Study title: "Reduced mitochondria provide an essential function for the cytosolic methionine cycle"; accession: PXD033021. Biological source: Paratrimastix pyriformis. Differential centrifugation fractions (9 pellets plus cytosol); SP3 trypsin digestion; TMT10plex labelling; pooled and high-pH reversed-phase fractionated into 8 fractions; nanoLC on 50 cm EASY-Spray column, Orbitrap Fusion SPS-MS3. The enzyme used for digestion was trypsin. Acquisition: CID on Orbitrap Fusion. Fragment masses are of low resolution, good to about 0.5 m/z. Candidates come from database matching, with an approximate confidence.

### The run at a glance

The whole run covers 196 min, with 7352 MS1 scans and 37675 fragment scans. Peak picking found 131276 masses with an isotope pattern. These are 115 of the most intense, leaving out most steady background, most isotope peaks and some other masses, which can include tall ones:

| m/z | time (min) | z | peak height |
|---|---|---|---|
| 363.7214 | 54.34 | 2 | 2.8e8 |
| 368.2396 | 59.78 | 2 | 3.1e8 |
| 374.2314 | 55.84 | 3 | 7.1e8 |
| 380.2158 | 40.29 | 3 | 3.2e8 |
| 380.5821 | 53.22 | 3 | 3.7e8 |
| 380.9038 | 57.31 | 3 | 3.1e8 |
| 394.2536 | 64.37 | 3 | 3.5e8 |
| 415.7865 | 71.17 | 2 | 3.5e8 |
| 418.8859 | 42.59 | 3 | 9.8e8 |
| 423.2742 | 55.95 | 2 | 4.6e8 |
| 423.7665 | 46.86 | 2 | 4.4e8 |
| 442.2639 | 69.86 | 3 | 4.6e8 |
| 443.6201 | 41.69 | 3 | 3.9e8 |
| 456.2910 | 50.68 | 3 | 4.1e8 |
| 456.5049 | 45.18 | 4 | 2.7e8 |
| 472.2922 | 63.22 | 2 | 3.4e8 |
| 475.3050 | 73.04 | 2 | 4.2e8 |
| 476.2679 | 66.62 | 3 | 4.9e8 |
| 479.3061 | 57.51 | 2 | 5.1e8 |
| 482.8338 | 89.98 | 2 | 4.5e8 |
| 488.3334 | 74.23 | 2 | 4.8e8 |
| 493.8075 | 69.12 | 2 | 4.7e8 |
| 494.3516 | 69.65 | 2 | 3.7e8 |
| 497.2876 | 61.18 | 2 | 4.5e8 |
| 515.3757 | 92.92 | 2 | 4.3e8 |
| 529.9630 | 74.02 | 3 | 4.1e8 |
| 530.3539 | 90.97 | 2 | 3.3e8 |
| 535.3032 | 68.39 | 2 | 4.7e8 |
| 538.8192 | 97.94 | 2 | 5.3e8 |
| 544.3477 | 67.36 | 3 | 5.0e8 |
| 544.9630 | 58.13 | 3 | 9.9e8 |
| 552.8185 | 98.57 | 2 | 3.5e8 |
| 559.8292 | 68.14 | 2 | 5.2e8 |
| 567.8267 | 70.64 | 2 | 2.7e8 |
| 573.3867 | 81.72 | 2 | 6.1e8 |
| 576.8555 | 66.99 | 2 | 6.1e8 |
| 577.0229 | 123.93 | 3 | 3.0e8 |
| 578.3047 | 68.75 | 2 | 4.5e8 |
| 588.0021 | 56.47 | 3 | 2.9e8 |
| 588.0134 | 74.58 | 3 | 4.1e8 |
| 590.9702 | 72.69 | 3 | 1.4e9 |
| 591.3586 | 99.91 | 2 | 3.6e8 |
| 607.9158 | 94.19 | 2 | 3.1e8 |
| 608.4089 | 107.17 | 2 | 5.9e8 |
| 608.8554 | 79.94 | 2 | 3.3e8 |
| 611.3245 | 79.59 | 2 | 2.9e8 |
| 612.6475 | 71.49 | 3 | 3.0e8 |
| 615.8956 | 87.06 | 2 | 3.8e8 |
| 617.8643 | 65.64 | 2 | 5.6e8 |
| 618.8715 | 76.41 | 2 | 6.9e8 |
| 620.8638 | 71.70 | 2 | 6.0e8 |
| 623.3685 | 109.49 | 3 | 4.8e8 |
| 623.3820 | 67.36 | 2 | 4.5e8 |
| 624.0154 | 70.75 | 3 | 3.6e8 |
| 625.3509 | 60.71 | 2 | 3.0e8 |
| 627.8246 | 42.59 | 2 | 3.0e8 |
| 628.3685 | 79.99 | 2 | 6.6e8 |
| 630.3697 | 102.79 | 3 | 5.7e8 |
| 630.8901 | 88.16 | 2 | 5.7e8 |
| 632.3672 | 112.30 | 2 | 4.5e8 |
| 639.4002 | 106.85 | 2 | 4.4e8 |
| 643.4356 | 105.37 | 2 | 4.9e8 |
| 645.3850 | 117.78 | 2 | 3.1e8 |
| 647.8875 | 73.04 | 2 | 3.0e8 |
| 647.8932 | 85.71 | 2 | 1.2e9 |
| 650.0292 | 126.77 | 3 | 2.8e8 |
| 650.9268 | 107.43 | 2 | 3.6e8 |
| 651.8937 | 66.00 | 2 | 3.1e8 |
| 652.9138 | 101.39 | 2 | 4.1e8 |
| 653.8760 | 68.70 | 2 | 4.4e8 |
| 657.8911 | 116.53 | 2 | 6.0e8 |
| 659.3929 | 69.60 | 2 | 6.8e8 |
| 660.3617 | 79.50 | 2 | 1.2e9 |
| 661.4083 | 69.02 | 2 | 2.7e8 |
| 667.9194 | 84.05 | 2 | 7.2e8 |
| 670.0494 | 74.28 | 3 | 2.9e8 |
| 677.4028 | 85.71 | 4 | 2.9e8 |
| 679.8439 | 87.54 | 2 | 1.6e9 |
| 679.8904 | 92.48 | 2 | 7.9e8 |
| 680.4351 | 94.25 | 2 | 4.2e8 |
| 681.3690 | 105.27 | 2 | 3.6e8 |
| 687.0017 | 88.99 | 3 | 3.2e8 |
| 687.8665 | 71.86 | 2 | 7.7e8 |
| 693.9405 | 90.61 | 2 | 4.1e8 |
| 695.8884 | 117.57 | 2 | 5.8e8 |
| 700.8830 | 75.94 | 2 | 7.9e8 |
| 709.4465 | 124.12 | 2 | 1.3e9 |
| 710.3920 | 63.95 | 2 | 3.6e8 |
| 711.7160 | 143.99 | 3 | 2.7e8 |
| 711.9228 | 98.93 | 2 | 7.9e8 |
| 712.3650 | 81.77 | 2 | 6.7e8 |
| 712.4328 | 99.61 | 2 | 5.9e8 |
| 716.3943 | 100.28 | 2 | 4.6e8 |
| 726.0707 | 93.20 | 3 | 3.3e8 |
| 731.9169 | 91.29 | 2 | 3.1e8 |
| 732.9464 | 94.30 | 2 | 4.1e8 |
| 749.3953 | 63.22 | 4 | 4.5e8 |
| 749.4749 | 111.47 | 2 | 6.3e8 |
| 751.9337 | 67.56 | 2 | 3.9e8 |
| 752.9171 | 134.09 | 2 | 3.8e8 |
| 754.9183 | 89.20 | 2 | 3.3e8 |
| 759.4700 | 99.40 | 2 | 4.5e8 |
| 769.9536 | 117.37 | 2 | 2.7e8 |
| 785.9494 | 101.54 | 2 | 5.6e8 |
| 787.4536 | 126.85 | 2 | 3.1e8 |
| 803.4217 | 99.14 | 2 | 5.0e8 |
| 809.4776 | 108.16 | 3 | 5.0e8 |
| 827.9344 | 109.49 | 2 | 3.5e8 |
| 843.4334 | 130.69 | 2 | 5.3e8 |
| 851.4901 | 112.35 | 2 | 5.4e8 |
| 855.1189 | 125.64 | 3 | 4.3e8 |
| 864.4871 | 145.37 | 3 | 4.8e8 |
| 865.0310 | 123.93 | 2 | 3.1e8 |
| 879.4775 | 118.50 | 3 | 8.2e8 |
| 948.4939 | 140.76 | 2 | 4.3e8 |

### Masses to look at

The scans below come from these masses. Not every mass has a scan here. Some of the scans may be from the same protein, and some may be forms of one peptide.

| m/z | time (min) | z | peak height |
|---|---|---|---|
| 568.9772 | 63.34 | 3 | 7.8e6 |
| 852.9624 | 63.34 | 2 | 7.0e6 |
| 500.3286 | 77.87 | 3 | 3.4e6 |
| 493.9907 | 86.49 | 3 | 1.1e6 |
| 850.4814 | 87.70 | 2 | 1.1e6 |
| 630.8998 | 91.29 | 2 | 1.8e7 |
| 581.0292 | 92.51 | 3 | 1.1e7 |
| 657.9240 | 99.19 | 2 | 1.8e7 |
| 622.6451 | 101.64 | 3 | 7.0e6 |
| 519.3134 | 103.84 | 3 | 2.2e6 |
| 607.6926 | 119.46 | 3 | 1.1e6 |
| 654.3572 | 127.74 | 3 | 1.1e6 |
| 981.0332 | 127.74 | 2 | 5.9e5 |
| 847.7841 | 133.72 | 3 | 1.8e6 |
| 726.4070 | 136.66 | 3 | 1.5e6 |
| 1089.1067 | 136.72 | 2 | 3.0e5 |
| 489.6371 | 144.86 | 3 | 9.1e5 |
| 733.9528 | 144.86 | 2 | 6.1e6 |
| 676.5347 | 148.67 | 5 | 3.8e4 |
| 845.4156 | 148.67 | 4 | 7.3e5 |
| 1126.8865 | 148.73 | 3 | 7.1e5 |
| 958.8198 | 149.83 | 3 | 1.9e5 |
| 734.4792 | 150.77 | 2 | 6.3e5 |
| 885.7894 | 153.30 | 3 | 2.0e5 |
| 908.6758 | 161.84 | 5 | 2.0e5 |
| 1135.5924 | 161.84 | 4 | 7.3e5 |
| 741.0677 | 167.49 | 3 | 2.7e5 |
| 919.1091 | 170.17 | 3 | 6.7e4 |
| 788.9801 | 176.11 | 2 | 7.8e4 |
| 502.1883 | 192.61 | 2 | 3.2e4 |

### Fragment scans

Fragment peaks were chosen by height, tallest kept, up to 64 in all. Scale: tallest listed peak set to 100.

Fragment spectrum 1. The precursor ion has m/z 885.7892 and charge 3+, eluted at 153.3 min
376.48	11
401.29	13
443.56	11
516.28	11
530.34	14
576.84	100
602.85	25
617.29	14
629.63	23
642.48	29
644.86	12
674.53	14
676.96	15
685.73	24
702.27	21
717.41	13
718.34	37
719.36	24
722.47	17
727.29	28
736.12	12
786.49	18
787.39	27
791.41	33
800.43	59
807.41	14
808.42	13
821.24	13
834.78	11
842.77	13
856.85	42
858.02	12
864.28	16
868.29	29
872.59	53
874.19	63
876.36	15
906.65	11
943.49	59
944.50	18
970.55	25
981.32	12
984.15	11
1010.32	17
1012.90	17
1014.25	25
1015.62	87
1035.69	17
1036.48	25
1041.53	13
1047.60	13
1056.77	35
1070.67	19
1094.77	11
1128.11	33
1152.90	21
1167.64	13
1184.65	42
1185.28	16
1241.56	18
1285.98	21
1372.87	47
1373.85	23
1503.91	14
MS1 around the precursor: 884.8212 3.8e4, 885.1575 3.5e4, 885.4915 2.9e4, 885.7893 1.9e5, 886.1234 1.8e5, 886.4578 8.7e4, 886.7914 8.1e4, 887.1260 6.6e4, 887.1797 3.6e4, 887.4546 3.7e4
Explained peaks: 401.29 [y3], 516.28 [y4], 629.63 [y5], 872.59 [y7], 943.49 [y8], 1056.77 [y9], 1285.98 [y11], 1372.87 [y12], 1503.91 [y13], 821.24 [y14^2+], 674.53 [b4], 787.39 [b5], 1015.62 [b7], 576.84 [b8^2+], 642.48 [b9^2+], 800.43 [b12^2+], 856.85 [b13^2+], 1014.25 [b16^2+], 1070.67 [b17^2+], 1128.11 [b18^2+], 1241.56 [b20^2+], 676.96 [b10-18^2+], 791.41 [b12-18^2+], 1184.65 [b19^2+ or y10], 944.50 [y8 13C], 1373.85 [y12 13C]
Peptide: (+229.16)-EGEELVEHMSTQLANEIDLLR, 0.99

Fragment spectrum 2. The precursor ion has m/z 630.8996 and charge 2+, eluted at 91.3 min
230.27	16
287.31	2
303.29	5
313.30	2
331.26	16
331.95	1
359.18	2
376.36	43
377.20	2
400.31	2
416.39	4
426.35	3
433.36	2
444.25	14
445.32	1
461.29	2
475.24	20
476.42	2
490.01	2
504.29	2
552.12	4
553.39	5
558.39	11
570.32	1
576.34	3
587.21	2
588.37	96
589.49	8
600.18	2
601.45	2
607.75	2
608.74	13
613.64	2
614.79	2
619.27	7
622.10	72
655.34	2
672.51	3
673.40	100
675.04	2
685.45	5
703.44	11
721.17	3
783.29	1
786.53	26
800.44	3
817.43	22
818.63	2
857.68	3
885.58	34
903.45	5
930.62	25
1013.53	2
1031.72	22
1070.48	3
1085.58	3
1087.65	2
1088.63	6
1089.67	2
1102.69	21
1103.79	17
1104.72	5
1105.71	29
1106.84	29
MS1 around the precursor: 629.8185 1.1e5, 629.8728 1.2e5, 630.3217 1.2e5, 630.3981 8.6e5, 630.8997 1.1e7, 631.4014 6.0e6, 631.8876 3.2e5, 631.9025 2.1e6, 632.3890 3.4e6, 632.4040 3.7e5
Explained peaks: 376.36 [y1], 475.24 [y2], 588.37 [y3], 703.44 [y4], 817.43 [y5], 930.62 [y6], 331.26 [b1], 444.25 [b2], 558.39 [b3], 673.40 [b4], 786.53 [b5], 885.58 [b6], 359.18 [y1-17], 685.45 [y4-18], 800.44 [y5-17], 426.35 [b2-18], 655.34 [b4-18], 303.29 [a1], 416.39 [a2], 622.10 [precursor-18^2+], 377.20 [y1 13C], 445.32 [b2 13C], 476.42 [y2 13C], 589.49 [y3 13C]
Peptide: (+229.16)-TLNDLVK(+229.16), 0.99

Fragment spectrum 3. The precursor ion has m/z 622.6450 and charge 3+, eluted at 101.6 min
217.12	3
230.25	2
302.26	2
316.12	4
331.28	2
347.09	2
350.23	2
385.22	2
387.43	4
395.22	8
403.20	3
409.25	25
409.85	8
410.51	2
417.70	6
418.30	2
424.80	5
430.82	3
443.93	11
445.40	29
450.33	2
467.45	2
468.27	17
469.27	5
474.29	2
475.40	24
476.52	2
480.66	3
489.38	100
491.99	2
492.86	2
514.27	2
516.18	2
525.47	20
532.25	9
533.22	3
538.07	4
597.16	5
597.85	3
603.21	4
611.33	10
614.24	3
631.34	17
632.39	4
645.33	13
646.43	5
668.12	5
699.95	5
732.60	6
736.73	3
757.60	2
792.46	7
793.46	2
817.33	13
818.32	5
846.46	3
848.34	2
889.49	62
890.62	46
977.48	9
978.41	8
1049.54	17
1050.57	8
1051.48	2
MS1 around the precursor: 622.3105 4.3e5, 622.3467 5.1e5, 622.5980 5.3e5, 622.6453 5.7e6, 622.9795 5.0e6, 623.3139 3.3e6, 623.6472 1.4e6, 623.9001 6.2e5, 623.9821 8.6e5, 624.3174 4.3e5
Explained peaks: 403.20 [y3], 532.25 [y4], 645.33 [y5], 792.46 [y6], 889.49 [y7], 445.40 [y7^2+], 1049.54 [y8], 525.47 [y8^2+], 699.95 [y10^2+], 468.27 [b2], 631.34 [b3], 316.12 [b3^2+], 817.33 [b4], 409.25 [b4^2+], 977.48 [b5], 489.38 [b5^2+], 611.33 [b7^2+], 732.60 [b9^2+], 846.46 [b11^2+], 469.27 [b2 13C], 533.22 [y4 13C], 632.39 [b3 13C], 646.43 [y5 13C], 793.46 [y6 13C], 818.32 [b4 13C], 1050.57 [y8 13C]
Peptide: (+229.16)-THYWC(+57.02)PFLEVER, 0.99

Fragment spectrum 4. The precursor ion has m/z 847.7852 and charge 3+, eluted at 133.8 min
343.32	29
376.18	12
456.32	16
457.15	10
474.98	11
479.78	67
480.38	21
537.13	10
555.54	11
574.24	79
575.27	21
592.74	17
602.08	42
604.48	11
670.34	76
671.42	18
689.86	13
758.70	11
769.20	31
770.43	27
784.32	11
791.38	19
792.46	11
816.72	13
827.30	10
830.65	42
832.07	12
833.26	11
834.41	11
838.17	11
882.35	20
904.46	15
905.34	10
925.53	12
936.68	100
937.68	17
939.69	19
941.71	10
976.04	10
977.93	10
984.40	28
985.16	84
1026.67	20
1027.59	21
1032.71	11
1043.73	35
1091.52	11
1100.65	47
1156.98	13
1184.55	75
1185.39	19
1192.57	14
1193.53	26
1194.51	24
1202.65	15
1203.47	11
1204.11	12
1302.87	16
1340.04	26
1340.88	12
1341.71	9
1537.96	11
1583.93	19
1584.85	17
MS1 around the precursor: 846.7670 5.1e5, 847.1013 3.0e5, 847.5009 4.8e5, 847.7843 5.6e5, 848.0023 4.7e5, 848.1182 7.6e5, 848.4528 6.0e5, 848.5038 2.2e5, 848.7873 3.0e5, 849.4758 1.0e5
Explained peaks: 574.24 [y5], 479.78 [y8^2+], 1202.65 [y10], 602.08 [y10^2+], 758.70 [y13^2+], 830.65 [y15^2+], 936.68 [y17^2+], 1043.73 [y19^2+], 343.32 [b1], 456.32 [b2], 555.54 [b3], 939.69 [b7], 1026.67 [b8], 1583.93 [b13], 1184.55 [b20^2+], 670.34 [b11^2+ or b4], 575.27 [y5 13C], 1203.47 [y10 13C], 1584.85 [b13 13C]
Peptide: (+229.16)-LIVDVLGSPTDEDLRDIGNDR, 0.99

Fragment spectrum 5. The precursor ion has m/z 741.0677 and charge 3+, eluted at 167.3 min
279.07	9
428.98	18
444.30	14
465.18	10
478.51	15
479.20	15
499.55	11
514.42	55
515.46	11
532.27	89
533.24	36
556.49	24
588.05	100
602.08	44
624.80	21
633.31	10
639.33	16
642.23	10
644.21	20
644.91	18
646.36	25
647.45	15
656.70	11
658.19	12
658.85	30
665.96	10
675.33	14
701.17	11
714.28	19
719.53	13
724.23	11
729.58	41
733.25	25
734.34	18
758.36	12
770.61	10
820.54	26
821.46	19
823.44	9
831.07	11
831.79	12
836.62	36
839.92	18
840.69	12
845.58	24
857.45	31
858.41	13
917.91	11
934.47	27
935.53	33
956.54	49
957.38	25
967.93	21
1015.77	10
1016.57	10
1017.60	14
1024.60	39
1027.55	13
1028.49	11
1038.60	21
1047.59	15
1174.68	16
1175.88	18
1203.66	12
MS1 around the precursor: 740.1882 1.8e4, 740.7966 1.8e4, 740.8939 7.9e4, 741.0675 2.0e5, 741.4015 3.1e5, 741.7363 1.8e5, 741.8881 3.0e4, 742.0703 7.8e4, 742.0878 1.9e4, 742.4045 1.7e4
Explained peaks: 532.27 [y4], 646.36 [y5], 733.25 [y6], 820.54 [y7], 934.47 [y8], 1047.59 [y9], 633.31 [y11^2+], 556.49 [b3], 758.36 [b5], 857.45 [b6], 956.54 [b7], 1027.55 [b8], 1174.68 [b9], 588.05 [b9^2+], 845.58 [b14^2+], 836.62 [b14-18^2+], 514.42 [b8^2+ or y4-18], 533.24 [y4 13C], 858.41 [b6 13C], 957.38 [b7 13C]
Peptide: (+229.16)-NLVSDVVAM(+15.99)LNSSNPFLR, 0.99

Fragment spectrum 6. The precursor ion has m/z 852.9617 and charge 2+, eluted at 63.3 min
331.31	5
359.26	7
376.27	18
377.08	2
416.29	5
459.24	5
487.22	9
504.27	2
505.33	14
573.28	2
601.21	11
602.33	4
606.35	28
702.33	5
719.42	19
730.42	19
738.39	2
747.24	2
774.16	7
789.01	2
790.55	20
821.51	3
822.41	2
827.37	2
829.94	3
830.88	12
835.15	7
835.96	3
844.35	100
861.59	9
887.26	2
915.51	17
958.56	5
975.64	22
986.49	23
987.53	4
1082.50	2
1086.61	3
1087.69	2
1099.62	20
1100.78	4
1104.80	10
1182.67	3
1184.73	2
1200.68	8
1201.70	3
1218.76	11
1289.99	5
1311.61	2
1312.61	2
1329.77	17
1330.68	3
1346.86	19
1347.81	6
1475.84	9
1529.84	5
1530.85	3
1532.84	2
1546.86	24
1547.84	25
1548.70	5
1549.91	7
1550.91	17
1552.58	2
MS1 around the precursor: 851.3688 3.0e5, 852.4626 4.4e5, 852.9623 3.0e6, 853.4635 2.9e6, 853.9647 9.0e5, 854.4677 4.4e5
Explained peaks: 376.27 [y1], 505.33 [y2], 606.35 [y3], 719.42 [y4], 790.55 [y5], 861.59 [y6], 975.64 [y7], 1104.80 [y8], 1218.76 [y9], 1346.86 [y11], 416.29 [b2], 487.22 [b3], 730.42 [b5], 915.51 [b7], 986.49 [b8], 1099.62 [b9], 1086.61 [y8-18], 827.37 [b6-17], 1082.50 [b9-17], 1182.67 [b10-18], 1311.61 [b11-18], 331.31 [a1], 459.24 [a3], 702.33 [a5], 1329.77 [b11 or y11-17], 844.35 [precursor-18^2+], 377.08 [y1 13C], 987.53 [b8 13C], 1100.78 [b9 13C], 1347.81 [y11 13C]
Peptide: (+229.16)-EGANENAALTEK(+229.16), 0.99

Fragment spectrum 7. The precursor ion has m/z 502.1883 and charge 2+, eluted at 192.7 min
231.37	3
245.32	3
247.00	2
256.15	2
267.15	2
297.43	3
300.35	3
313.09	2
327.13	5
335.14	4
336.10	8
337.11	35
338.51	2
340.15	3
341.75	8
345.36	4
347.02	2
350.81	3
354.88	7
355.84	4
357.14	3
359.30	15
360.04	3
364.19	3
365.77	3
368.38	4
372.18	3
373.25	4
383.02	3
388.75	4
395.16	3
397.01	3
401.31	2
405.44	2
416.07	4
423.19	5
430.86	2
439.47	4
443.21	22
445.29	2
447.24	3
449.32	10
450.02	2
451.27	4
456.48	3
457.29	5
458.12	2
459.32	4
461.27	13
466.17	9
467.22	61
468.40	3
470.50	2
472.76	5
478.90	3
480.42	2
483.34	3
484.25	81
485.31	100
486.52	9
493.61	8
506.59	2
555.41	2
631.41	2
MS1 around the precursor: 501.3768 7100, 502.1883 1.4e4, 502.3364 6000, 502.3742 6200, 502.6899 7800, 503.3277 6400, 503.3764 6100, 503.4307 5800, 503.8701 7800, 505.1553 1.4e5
Explained peaks: no assignments
Peptide: unidentified

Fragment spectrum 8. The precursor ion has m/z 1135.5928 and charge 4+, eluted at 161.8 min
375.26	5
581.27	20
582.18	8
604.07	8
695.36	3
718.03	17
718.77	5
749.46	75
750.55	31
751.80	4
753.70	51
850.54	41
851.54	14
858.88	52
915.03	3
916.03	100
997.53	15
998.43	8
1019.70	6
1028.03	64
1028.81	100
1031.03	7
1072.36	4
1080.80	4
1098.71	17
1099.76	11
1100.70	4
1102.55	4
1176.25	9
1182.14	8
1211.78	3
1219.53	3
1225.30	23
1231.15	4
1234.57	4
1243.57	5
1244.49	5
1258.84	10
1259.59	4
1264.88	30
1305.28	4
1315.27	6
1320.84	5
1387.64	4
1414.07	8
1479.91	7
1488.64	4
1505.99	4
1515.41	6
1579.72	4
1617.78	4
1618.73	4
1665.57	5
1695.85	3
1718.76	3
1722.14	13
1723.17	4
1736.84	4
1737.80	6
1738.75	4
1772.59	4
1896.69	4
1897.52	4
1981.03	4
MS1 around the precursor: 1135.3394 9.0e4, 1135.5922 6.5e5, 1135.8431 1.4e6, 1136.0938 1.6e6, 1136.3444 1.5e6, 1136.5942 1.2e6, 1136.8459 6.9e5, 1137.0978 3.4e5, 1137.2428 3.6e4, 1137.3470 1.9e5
Explained peaks: 581.27 [y5], 749.46 [y7], 375.26 [y7^2+], 850.54 [y8], 997.53 [y9], 1098.71 [y10], 1211.78 [y11], 695.36 [b4], 604.07 [b9^2+], 718.03 [b11^2+], 753.70 [b12^2+], 858.88 [b14^2+], 1028.03 [b17^2+], 1695.85 [y16-18], 582.18 [y5 13C], 750.55 [y7 13C], 851.54 [y8 13C], 998.43 [y9 13C], 1099.76 [y10 13C]
Peptide: (+229.16)-RVPLPEGLDLDAPINPQPPEDDFAMAQGDITFTPAPPVLR, 0.90

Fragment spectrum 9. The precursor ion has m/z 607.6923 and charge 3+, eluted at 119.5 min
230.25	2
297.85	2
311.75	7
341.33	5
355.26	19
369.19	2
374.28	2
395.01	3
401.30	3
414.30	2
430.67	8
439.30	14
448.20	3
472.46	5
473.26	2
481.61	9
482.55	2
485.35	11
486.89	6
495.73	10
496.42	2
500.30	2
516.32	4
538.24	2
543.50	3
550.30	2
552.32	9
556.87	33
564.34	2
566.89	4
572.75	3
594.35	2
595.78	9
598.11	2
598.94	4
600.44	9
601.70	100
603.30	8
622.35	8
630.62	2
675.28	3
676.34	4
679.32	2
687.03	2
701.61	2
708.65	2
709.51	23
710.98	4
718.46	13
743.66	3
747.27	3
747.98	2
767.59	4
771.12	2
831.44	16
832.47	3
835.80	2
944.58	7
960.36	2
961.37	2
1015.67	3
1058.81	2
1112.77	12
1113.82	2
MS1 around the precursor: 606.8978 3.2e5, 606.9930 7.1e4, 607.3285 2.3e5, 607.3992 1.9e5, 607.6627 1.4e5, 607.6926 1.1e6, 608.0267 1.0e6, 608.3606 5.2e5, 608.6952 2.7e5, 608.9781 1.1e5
Explained peaks: 401.30 [y3], 472.46 [y4], 603.30 [y5], 718.46 [y6], 831.44 [y7], 944.58 [y8], 1015.67 [y9], 1112.77 [y10], 556.87 [y10^2+], 600.44 [y11^2+], 414.30 [b2], 485.35 [b3], 622.35 [b4], 311.75 [b4^2+], 709.51 [b5], 355.26 [b5^2+], 439.30 [b7^2+], 495.73 [b8^2+], 552.32 [b9^2+], 710.98 [b12^2+], 767.59 [b13^2+], 430.67 [b7-18^2+ or b7-17^2+], 601.70 [precursor-18^3+], 473.26 [y4 13C], 832.47 [y7 13C], 1113.82 [y10 13C]
Peptide: (+229.16)-IAAHSPAILDMALLR, 0.99

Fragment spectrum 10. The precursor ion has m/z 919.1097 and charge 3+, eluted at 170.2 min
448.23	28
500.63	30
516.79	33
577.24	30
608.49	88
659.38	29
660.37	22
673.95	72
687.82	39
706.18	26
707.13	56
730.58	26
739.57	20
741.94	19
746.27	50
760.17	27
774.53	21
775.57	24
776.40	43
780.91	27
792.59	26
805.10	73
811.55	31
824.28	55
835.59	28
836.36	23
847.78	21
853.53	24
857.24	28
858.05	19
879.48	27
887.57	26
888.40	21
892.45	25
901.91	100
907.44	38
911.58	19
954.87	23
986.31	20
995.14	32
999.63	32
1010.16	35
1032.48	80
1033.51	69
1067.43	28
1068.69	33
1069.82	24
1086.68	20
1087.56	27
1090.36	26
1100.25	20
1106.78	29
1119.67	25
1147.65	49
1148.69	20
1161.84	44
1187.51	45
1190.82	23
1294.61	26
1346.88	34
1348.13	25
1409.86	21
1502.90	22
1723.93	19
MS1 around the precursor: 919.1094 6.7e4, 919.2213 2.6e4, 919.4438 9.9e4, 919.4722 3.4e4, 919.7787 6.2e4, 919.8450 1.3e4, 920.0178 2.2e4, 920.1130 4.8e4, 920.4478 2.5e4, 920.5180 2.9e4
Explained peaks: 448.23 [y3], 577.24 [y4], 706.18 [y5], 1032.48 [y8], 516.79 [y8^2+], 1147.65 [y9], 1294.61 [y10], 1409.86 [y11], 835.59 [y13^2+], 999.63 [b7], 1086.68 [b8], 1346.88 [b10], 673.95 [b10^2+], 805.10 [b12^2+], 1723.93 [b13], 1090.36 [b17^2+], 853.53 [b13-18^2+], 1068.69 [b8-18 or y17-18^2+], 1148.69 [y9 13C]
Peptide: (+229.16)-LASTSFYSFLDFDPTQEESWR, 0.99

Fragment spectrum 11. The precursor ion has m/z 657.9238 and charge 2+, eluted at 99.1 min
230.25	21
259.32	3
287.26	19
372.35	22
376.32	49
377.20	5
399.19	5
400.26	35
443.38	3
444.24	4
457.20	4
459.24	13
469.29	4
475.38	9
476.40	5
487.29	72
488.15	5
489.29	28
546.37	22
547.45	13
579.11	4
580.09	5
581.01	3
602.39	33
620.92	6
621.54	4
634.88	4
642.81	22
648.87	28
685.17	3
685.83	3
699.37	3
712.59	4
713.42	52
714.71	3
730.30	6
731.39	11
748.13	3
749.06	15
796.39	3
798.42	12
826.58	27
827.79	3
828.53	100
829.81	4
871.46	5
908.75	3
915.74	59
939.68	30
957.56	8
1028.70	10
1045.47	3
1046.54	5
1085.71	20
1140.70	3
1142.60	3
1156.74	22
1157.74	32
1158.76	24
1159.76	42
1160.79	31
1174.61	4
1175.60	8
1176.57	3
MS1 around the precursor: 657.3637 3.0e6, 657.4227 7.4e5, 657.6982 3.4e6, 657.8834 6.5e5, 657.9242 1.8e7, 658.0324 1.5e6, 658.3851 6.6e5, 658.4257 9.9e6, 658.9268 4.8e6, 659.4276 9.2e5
Explained peaks: 376.32 [y1], 489.29 [y2], 602.39 [y3], 731.39 [y4], 828.53 [y5], 915.74 [y6], 1028.70 [y7], 287.26 [b1], 400.26 [b2], 487.29 [b3], 713.42 [b5], 826.58 [b6], 939.68 [b7], 469.29 [b3-18], 259.32 [a1], 372.35 [a2], 459.24 [a3], 798.42 [a6], 648.87 [precursor-18^2+], 377.20 [y1 13C], 488.15 [b3 13C]
Peptide: (+229.16)-GLSPEILK(+229.16), 0.99

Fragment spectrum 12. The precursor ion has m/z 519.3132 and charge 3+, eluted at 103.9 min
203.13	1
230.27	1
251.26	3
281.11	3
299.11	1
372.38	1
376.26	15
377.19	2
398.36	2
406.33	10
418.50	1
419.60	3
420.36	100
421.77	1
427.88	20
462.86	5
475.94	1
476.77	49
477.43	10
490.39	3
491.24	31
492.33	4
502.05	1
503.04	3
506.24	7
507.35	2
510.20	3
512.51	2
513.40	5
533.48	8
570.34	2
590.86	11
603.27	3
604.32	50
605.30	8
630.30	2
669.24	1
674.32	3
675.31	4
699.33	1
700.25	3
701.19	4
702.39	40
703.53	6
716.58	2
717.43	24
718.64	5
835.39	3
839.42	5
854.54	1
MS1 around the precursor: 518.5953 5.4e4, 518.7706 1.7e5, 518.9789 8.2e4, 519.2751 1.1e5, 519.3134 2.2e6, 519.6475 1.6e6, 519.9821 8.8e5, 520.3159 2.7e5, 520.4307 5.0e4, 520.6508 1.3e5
Explained peaks: 376.26 [y1], 491.24 [y2], 604.32 [y3], 717.43 [y4], 854.54 [y5], 427.88 [y5^2+], 477.43 [y6^2+], 506.24 [b2], 603.27 [b3], 702.39 [b4], 839.42 [b5], 420.36 [b5^2+], 476.77 [b6^2+], 533.48 [b7^2+], 492.33 [y2 13C], 507.35 [b2 13C], 605.30 [y3 13C], 703.53 [b4 13C]
Peptide: (+229.16)-FEPVHLLDK(+229.16), 0.99

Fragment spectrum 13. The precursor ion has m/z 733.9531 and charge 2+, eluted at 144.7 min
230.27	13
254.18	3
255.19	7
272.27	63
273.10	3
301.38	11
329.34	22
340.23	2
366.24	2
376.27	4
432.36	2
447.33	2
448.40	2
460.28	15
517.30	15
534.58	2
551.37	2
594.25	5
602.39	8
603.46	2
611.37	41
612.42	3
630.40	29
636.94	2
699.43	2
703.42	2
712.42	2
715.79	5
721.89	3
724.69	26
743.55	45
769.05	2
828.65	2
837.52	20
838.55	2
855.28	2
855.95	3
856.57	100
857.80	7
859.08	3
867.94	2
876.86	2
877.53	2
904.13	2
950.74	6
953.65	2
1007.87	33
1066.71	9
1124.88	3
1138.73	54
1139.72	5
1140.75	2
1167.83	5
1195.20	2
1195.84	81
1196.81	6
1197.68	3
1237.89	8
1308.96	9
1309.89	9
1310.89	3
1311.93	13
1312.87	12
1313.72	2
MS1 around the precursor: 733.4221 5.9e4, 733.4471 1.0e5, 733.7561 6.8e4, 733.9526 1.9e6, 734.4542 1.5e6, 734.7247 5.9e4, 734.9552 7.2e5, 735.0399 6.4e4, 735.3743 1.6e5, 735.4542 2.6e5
Explained peaks: 272.27 [y2], 611.37 [y5], 837.52 [y7], 950.74 [y8], 1007.87 [y9], 1138.73 [y10], 329.34 [b1], 460.28 [b2], 517.30 [b3], 630.40 [b4], 743.55 [b5], 856.57 [b6], 953.65 [b7], 1066.71 [b8], 1195.84 [b9], 254.18 [y2-18], 255.19 [y2-17], 301.38 [a1], 432.36 [a2], 602.39 [a4], 828.65 [a6], 1167.83 [a9], 1139.72 [y10 13C], 1196.81 [b9 13C]
Peptide: (+229.16)-VMGLLLPIEPR, 0.99

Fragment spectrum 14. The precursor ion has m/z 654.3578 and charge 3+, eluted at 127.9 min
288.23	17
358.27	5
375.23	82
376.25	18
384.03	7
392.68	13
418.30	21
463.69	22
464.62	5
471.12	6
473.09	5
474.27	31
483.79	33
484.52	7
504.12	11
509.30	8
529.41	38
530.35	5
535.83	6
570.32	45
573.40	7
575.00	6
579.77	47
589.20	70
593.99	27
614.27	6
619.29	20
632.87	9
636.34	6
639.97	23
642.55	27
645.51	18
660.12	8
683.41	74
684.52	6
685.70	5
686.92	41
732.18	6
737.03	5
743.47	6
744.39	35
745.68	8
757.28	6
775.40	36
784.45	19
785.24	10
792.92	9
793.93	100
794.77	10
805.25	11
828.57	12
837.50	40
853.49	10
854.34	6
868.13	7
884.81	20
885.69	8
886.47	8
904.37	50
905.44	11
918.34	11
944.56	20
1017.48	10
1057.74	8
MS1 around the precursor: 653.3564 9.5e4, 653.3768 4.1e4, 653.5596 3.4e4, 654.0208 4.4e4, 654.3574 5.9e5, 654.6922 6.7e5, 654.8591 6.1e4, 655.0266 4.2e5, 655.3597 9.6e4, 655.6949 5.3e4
Explained peaks: 288.23 [y2], 375.23 [y3], 474.27 [y4], 775.40 [y7], 904.37 [y8], 1017.48 [y9], 509.30 [y9^2+], 639.97 [y11^2+], 358.27 [b1], 471.12 [b2], 570.32 [b3], 683.41 [b4], 784.45 [b5], 392.68 [b5^2+], 944.56 [b6], 529.41 [b7^2+], 593.99 [b8^2+], 686.92 [b10^2+], 744.39 [b11^2+], 793.93 [b12^2+], 837.50 [b13^2+], 757.28 [y7-18], 828.57 [b13-18^2+], 589.20 [y5 or y10^2+], 376.25 [y3 13C], 684.52 [b4 13C], 905.44 [y8 13C]
Peptide: (+229.16)-QLVITC(+57.02)LEDADVSIR, 0.99

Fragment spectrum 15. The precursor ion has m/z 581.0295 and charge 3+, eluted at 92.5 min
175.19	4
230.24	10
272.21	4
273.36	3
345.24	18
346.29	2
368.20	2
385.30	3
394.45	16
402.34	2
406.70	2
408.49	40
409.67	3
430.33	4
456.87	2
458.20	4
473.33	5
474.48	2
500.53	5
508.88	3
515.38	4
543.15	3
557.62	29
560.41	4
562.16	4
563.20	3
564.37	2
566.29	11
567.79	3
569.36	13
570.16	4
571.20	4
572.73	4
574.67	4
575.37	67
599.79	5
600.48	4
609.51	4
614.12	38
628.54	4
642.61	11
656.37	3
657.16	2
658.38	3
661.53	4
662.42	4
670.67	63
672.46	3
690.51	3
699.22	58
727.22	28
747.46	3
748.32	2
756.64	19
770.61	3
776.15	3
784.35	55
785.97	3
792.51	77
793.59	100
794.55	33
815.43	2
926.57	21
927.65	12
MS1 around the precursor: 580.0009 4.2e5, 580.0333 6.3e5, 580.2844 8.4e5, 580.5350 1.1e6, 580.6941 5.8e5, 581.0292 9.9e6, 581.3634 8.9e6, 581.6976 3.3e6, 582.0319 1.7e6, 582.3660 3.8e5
Explained peaks: 175.19 [y1], 402.34 [y3], 515.38 [y4], 628.54 [y5], 926.57 [y8], 642.61 [y9^2+], 699.22 [y10^2+], 345.24 [b1], 458.20 [b2], 408.49 [b3^2+], 500.53 [b5^2+], 557.62 [b6^2+], 614.12 [b7^2+], 670.67 [b8^2+], 727.22 [b9^2+], 784.35 [b10^2+], 430.33 [a2], 575.37 [precursor-18^3+], 927.65 [y8 13C]
Peptide: (+229.16)-DLK(+229.16)PSNLLLNR, 0.99

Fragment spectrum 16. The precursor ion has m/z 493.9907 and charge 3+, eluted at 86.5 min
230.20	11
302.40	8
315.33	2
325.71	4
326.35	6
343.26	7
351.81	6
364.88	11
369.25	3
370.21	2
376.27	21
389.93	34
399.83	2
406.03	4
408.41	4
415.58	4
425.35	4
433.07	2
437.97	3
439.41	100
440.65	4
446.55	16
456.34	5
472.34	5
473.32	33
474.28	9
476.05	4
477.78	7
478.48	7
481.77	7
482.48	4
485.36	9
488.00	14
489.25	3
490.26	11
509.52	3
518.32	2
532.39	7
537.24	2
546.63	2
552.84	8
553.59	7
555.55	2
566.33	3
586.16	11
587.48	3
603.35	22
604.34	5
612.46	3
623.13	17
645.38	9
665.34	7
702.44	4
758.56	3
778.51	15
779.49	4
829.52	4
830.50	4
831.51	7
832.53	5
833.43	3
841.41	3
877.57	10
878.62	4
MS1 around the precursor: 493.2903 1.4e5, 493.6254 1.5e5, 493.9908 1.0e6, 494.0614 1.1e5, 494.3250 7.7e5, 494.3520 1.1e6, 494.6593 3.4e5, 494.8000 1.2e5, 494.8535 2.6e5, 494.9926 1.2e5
Explained peaks: 376.27 [y1], 490.26 [y2], 603.35 [y3], 702.44 [y4], 566.33 [b5], 665.34 [b6], 778.51 [b7], 389.93 [b7^2+], 877.57 [b8], 439.41 [b8^2+], 552.84 [b10^2+], 473.32 [y2-17], 488.00 [precursor-18^3+], 474.28 [y2-17 13C], 604.34 [y3 13C], 779.49 [b7 13C], 878.62 [b8 13C]
Peptide: NRVPVVLVLNK(+229.16), 0.99

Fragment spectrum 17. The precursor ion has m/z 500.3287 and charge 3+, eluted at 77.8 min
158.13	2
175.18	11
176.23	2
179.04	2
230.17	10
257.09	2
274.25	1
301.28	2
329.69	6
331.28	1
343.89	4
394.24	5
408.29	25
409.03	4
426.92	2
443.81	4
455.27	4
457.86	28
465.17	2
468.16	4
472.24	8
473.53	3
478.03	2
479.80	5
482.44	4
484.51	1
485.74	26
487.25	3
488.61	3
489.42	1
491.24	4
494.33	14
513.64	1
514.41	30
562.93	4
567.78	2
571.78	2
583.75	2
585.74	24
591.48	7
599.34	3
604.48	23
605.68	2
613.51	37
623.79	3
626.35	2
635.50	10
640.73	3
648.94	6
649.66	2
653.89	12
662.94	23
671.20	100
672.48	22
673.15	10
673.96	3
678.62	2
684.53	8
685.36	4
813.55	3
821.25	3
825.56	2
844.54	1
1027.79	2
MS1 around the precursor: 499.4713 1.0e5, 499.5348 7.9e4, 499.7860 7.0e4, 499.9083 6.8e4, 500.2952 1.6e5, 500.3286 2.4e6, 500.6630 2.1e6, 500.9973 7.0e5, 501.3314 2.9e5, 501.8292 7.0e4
Explained peaks: 175.18 [y1], 472.24 [y4], 684.53 [y6], 813.55 [y7], 343.89 [b2^2+], 408.29 [b3^2+], 457.86 [b4^2+], 1027.79 [b5], 514.41 [b5^2+], 562.93 [b6^2+], 613.51 [b7^2+], 662.94 [b8^2+], 604.48 [b7-18^2+], 653.89 [b8-18^2+], 301.28 [a1], 585.74 [y8^2+ or y5], 494.33 [precursor-18^3+], 685.36 [y6 13C]
Peptide: (+229.16)-VK(+229.16)EVLPTVR, 0.99

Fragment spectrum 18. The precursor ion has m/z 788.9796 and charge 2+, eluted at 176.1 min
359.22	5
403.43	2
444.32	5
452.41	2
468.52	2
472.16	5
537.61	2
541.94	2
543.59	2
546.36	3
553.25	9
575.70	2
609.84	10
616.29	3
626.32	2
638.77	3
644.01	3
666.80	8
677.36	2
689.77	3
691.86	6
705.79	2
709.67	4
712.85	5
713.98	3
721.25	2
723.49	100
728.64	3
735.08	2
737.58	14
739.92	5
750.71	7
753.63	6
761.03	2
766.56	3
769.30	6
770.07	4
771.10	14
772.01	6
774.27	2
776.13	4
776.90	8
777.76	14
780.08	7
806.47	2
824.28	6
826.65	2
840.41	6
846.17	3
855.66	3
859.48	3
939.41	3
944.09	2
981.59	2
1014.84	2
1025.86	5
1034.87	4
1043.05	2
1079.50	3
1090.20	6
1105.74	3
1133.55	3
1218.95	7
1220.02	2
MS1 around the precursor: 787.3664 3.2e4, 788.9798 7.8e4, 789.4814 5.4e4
Explained peaks: 359.22 [y3], 543.59 [y5], 753.63 [y7], 444.32 [b2], 737.58 [b5], 1105.74 [b9], 806.47 [b6-18]
Peptide: (+229.16)-VDPPVSPLAINLL, 0.99

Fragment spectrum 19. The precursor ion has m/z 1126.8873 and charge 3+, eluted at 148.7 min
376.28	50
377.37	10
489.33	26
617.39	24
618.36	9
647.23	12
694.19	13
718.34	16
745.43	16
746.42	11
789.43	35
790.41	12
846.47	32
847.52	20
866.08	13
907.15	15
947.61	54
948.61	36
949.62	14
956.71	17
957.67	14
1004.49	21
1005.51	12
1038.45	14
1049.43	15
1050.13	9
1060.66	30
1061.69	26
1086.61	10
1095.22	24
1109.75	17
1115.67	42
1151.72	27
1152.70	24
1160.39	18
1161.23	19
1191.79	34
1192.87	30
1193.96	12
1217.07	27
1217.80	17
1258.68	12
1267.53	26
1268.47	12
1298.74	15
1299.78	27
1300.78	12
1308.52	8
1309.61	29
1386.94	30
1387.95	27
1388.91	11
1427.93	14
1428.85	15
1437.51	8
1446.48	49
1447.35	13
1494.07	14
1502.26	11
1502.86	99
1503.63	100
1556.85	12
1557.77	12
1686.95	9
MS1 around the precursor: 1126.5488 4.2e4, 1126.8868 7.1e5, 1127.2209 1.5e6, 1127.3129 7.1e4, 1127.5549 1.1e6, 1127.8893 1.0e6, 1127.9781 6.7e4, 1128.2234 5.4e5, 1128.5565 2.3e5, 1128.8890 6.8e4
Explained peaks: 376.28 [y1], 489.33 [y2], 617.39 [y3], 745.43 [y4], 846.47 [y5], 947.61 [y6], 1060.66 [y7], 1191.79 [y8], 1503.63 [y23^2+], 647.23 [b4], 718.34 [b5], 789.43 [b6], 1004.49 [b8], 1298.74 [b10], 1556.85 [b12], 1267.53 [b20^2+], 1502.26 [b24^2+], 1437.51 [b23-17^2+], 377.37 [y1 13C], 618.36 [y3 13C], 790.41 [b6 13C], 948.61 [y6 13C], 1005.51 [b8 13C], 1192.87 [y8 13C], 1557.77 [b12 13C]
Peptide: (+229.16)-SGC(+57.02)LAASQFFEEENDC(+57.02)IMLTTQQLK(+229.16), 0.99

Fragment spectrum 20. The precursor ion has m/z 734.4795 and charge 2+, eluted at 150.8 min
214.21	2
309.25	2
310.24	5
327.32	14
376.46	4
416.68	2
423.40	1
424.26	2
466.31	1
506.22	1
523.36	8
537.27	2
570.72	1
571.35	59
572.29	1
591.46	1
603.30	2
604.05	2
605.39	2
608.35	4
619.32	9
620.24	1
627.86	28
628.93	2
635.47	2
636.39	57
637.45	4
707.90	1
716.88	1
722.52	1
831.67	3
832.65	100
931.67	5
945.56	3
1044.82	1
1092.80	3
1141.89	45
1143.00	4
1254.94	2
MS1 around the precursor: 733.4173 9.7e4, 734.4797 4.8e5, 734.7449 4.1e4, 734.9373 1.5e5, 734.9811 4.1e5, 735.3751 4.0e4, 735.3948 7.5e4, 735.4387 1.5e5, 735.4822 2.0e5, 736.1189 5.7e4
Explained peaks: 376.46 [y1], 523.36 [y2], 832.65 [y5], 931.67 [y6], 1141.89 [y8], 571.35 [y8^2+], 627.86 [y9^2+], 214.21 [b2], 327.32 [b3], 945.56 [b9], 1092.80 [b10], 309.25 [b3-18], 310.24 [b3-17], 636.39 [b6 or y3], 1143.00 [y8 13C]
Peptide: NVLPLVPVLFK(+229.16), 0.99

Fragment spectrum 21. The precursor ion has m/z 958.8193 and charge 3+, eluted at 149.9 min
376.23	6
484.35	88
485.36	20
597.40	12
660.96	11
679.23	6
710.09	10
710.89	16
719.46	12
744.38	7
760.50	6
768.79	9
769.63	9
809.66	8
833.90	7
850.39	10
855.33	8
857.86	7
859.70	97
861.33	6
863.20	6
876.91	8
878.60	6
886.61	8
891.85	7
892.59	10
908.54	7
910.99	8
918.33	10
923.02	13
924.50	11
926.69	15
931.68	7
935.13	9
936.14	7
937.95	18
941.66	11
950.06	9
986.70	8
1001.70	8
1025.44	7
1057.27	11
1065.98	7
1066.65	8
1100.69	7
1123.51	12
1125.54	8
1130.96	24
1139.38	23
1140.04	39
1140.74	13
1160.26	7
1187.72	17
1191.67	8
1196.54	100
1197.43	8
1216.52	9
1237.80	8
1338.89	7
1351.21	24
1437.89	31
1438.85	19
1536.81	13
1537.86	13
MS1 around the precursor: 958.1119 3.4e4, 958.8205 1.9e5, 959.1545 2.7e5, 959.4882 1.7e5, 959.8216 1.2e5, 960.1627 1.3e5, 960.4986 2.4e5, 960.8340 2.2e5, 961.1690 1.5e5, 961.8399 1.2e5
Explained peaks: 484.35 [y4], 597.40 [y5], 744.38 [y6], 1191.67 [y10], 719.46 [y12^2+], 876.91 [y15^2+], 850.39 [b5], 1123.51 [b7], 1237.80 [b8], 1001.70 [b15^2+], 1065.98 [b16^2+], 1139.38 [b17^2+], 1196.54 [b18^2+], 1057.27 [b16-18^2+], 768.79 [y13^2+ or b11^2+], 1437.89 [y12 or b10], 1536.81 [y13 or b11], 485.36 [y4 13C]
Peptide: (+229.16)-SLQYEC(+57.02)INTVVM(+15.99)GC(+57.02)TEFLPLVR, 0.90

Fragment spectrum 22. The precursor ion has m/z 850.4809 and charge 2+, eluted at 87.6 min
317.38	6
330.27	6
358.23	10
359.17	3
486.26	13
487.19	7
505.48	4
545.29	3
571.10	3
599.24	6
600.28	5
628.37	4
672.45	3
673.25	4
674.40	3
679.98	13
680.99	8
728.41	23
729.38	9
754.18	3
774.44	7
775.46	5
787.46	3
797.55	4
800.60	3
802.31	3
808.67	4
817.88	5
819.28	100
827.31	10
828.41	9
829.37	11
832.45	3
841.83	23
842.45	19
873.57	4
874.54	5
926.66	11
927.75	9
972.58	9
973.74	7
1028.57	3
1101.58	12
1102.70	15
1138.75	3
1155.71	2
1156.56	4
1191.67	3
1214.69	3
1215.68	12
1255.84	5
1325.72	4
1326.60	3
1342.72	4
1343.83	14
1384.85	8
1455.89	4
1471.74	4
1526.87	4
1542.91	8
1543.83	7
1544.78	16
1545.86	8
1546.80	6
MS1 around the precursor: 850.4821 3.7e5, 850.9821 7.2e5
Explained peaks: 545.29 [y5], 774.44 [y7], 873.57 [y8], 972.58 [y9], 1101.58 [y10], 1214.69 [y11], 1342.72 [y12], 358.23 [b1], 486.26 [b2], 728.41 [b4], 827.31 [b5], 926.66 [b6], 1155.71 [b8], 1325.72 [y12-17], 1138.75 [b8-17], 330.27 [a1], 842.45 [precursor-17^2+], 359.17 [b1 13C], 729.38 [b4 13C], 927.75 [b6 13C], 1326.60 [y12-17 13C]
Peptide: (+229.16)-QQIEVVTQVEAAR, 0.99

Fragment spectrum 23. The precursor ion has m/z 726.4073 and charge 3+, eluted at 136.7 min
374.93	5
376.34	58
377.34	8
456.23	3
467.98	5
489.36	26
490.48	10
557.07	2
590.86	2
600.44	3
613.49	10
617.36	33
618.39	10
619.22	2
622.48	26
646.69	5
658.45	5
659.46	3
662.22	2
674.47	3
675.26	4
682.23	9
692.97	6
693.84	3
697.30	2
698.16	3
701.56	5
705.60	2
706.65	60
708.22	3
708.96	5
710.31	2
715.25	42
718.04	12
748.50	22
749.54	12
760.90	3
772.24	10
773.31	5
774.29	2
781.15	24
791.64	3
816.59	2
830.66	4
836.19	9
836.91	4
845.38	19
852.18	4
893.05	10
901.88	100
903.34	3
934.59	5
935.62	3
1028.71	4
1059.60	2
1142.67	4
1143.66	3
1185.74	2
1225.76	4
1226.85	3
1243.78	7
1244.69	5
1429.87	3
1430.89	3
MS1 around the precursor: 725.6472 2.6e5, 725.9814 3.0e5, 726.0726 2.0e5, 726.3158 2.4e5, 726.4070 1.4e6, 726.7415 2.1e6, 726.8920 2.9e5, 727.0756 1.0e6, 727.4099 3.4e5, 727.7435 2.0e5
Explained peaks: 376.34 [y1], 489.36 [y2], 617.36 [y3], 748.50 [y4], 374.93 [y4^2+], 934.59 [y5], 467.98 [y5^2+], 674.47 [y9^2+], 456.23 [b2], 658.45 [b4], 830.66 [b6], 1028.71 [b8], 1142.67 [b9], 1243.78 [b10], 622.48 [b10^2+], 1429.87 [b11], 715.25 [b11^2+], 781.15 [b12^2+], 845.38 [b13^2+], 901.88 [b14^2+], 600.44 [y3-17], 613.49 [b10-18^2+], 706.65 [b11-18^2+], 772.24 [b12-18^2+], 836.19 [b13-18^2+], 377.34 [y1 13C], 490.48 [y2 13C], 618.39 [y3 13C], 749.54 [y4 13C], 935.62 [y5 13C], 1143.66 [b9 13C], 1244.69 [b10 13C]
Peptide: (+229.16)-LLTTN(+0.98)GPTNTWMQIK(+229.16), 0.95

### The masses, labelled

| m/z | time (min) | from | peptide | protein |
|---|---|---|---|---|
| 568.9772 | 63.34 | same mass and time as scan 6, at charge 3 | (+229.16)-EGANENAALTEK(+229.16) | Signal recognition particle receptor subunit beta (A0ABQ8USW6) |
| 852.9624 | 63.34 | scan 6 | (+229.16)-EGANENAALTEK(+229.16) | Signal recognition particle receptor subunit beta (A0ABQ8USW6) |
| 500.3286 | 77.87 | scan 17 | (+229.16)-VK(+229.16)EVLPTVR | Signal recognition particle receptor subunit beta (A0ABQ8USW6) |
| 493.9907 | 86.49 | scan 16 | NRVPVVLVLNK(+229.16) | Signal recognition particle receptor subunit beta (A0ABQ8USW6) |
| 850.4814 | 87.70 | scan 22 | (+229.16)-QQIEVVTQVEAAR | RNA ligase, T4 RnlA family (A0ABQ8USG6) |
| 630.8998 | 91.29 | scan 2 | (+229.16)-TLNDLVK(+229.16) | AP-3 complex subunit delta (A0ABQ9YMM5) |
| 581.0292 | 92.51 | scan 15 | (+229.16)-DLK(+229.16)PSNLLLNR | Mitogen-activated protein kinase (A0ABQ8UNS7) |
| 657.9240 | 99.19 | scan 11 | (+229.16)-GLSPEILK(+229.16) | Mitogen-activated protein kinase (A0ABQ8UNS7) |
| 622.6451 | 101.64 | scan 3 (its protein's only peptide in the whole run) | (+229.16)-THYWC(+57.02)PFLEVER | Nudix hydrolase domain-containing protein (A0ABQ8USA1) (rests on one peptide) |
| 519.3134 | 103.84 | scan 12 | (+229.16)-FEPVHLLDK(+229.16) | RNA ligase, T4 RnlA family (A0ABQ8USG6) |
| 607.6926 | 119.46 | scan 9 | (+229.16)-IAAHSPAILDMALLR | AP-3 complex subunit delta (A0ABQ9YMM5) |
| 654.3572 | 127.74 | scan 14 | (+229.16)-QLVITC(+57.02)LEDADVSIR | AP-3 complex subunit delta (A0ABQ9YMM5) |
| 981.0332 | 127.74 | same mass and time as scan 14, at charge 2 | (+229.16)-QLVITC(+57.02)LEDADVSIR | AP-3 complex subunit delta (A0ABQ9YMM5) |
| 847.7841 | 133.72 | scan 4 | (+229.16)-LIVDVLGSPTDEDLRDIGNDR | Mitogen-activated protein kinase (A0ABQ8UNS7) |
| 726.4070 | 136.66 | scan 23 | (+229.16)-LLTTN(+0.98)GPTNTWMQIK(+229.16) | AP-3 complex subunit delta (A0ABQ9YMM5) |
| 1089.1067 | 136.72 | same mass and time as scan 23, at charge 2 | (+229.16)-LLTTN(+0.98)GPTNTWMQIK(+229.16) | AP-3 complex subunit delta (A0ABQ9YMM5) |
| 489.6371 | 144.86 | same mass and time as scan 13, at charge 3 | (+229.16)-VMGLLLPIEPR | AP-3 complex subunit delta (A0ABQ9YMM5) |
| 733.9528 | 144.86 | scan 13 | (+229.16)-VMGLLLPIEPR | AP-3 complex subunit delta (A0ABQ9YMM5) |
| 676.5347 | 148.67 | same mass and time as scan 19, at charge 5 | (+229.16)-SGC(+57.02)LAASQFFEEENDC(+57.02)IMLTTQQLK(+229.16) | AP-3 complex subunit delta (A0ABQ9YMM5) |
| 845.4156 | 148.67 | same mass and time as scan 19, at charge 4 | (+229.16)-SGC(+57.02)LAASQFFEEENDC(+57.02)IMLTTQQLK(+229.16) | AP-3 complex subunit delta (A0ABQ9YMM5) |
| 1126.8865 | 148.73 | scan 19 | (+229.16)-SGC(+57.02)LAASQFFEEENDC(+57.02)IMLTTQQLK(+229.16) | AP-3 complex subunit delta (A0ABQ9YMM5) |
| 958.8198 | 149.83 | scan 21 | (+229.16)-SLQYEC(+57.02)INTVVM(+15.99)GC(+57.02)TEFLPLVR | AP-3 complex subunit delta (A0ABQ9YMM5) |
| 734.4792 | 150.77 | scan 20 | NVLPLVPVLFK(+229.16) | AP-3 complex subunit delta (A0ABQ9YMM5) |
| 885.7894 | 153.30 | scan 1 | (+229.16)-EGEELVEHMSTQLANEIDLLR | Signal recognition particle receptor subunit beta (A0ABQ8USW6) |
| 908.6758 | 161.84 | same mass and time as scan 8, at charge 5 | (+229.16)-RVPLPEGLDLDAPINPQPPEDDFAMAQGDITFTPAPPVLR | AP-3 complex subunit delta (A0ABQ9YMM5) |
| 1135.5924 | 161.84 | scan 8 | (+229.16)-RVPLPEGLDLDAPINPQPPEDDFAMAQGDITFTPAPPVLR | AP-3 complex subunit delta (A0ABQ9YMM5) |
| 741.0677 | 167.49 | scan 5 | (+229.16)-NLVSDVVAM(+15.99)LNSSNPFLR | AP-3 complex subunit delta (A0ABQ9YMM5) |
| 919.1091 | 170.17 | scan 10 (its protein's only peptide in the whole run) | (+229.16)-LASTSFYSFLDFDPTQEESWR | F-box domain-containing protein (A0ABQ8UQJ7) (rests on one peptide) |
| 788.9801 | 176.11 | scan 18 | (+229.16)-VDPPVSPLAINLL | Mitogen-activated protein kinase (A0ABQ8UNS7) |
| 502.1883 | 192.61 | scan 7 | unknown | - |

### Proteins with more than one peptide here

- Scans 1, 6, 16 and 17: 4 peptides of Signal recognition particle receptor subunit beta (PAPYR_1395, A0ABQ8USW6). These scans cover residues 97-105, 139-149 and 158-190 of its 262 residues.
- Scans 2, 5, 8, 9, 13, 14, 19, 20, 21 and 23: 10 peptides of AP-3 complex subunit delta (PAPYR_1973, A0ABQ9YMM5). These scans cover residues 11-17, 119-143, 172-189, 243-268, 272-282, 302-323, 364-378, 554-568 and 773-812 of its 915 residues.
- Scans 4, 11, 15 and 18: 4 peptides of Mitogen-activated protein kinase (PAPYR_4431, A0ABQ8UNS7). These scans cover residues 144-154, 232-252, 275-287 and 334-341 of its 495 residues.
- Scans 12 and 22: 2 peptides of RNA ligase, T4 RnlA family (PAPYR_1243, A0ABQ8USG6). These scans cover residues 428-440 and 459-467 of its 493 residues.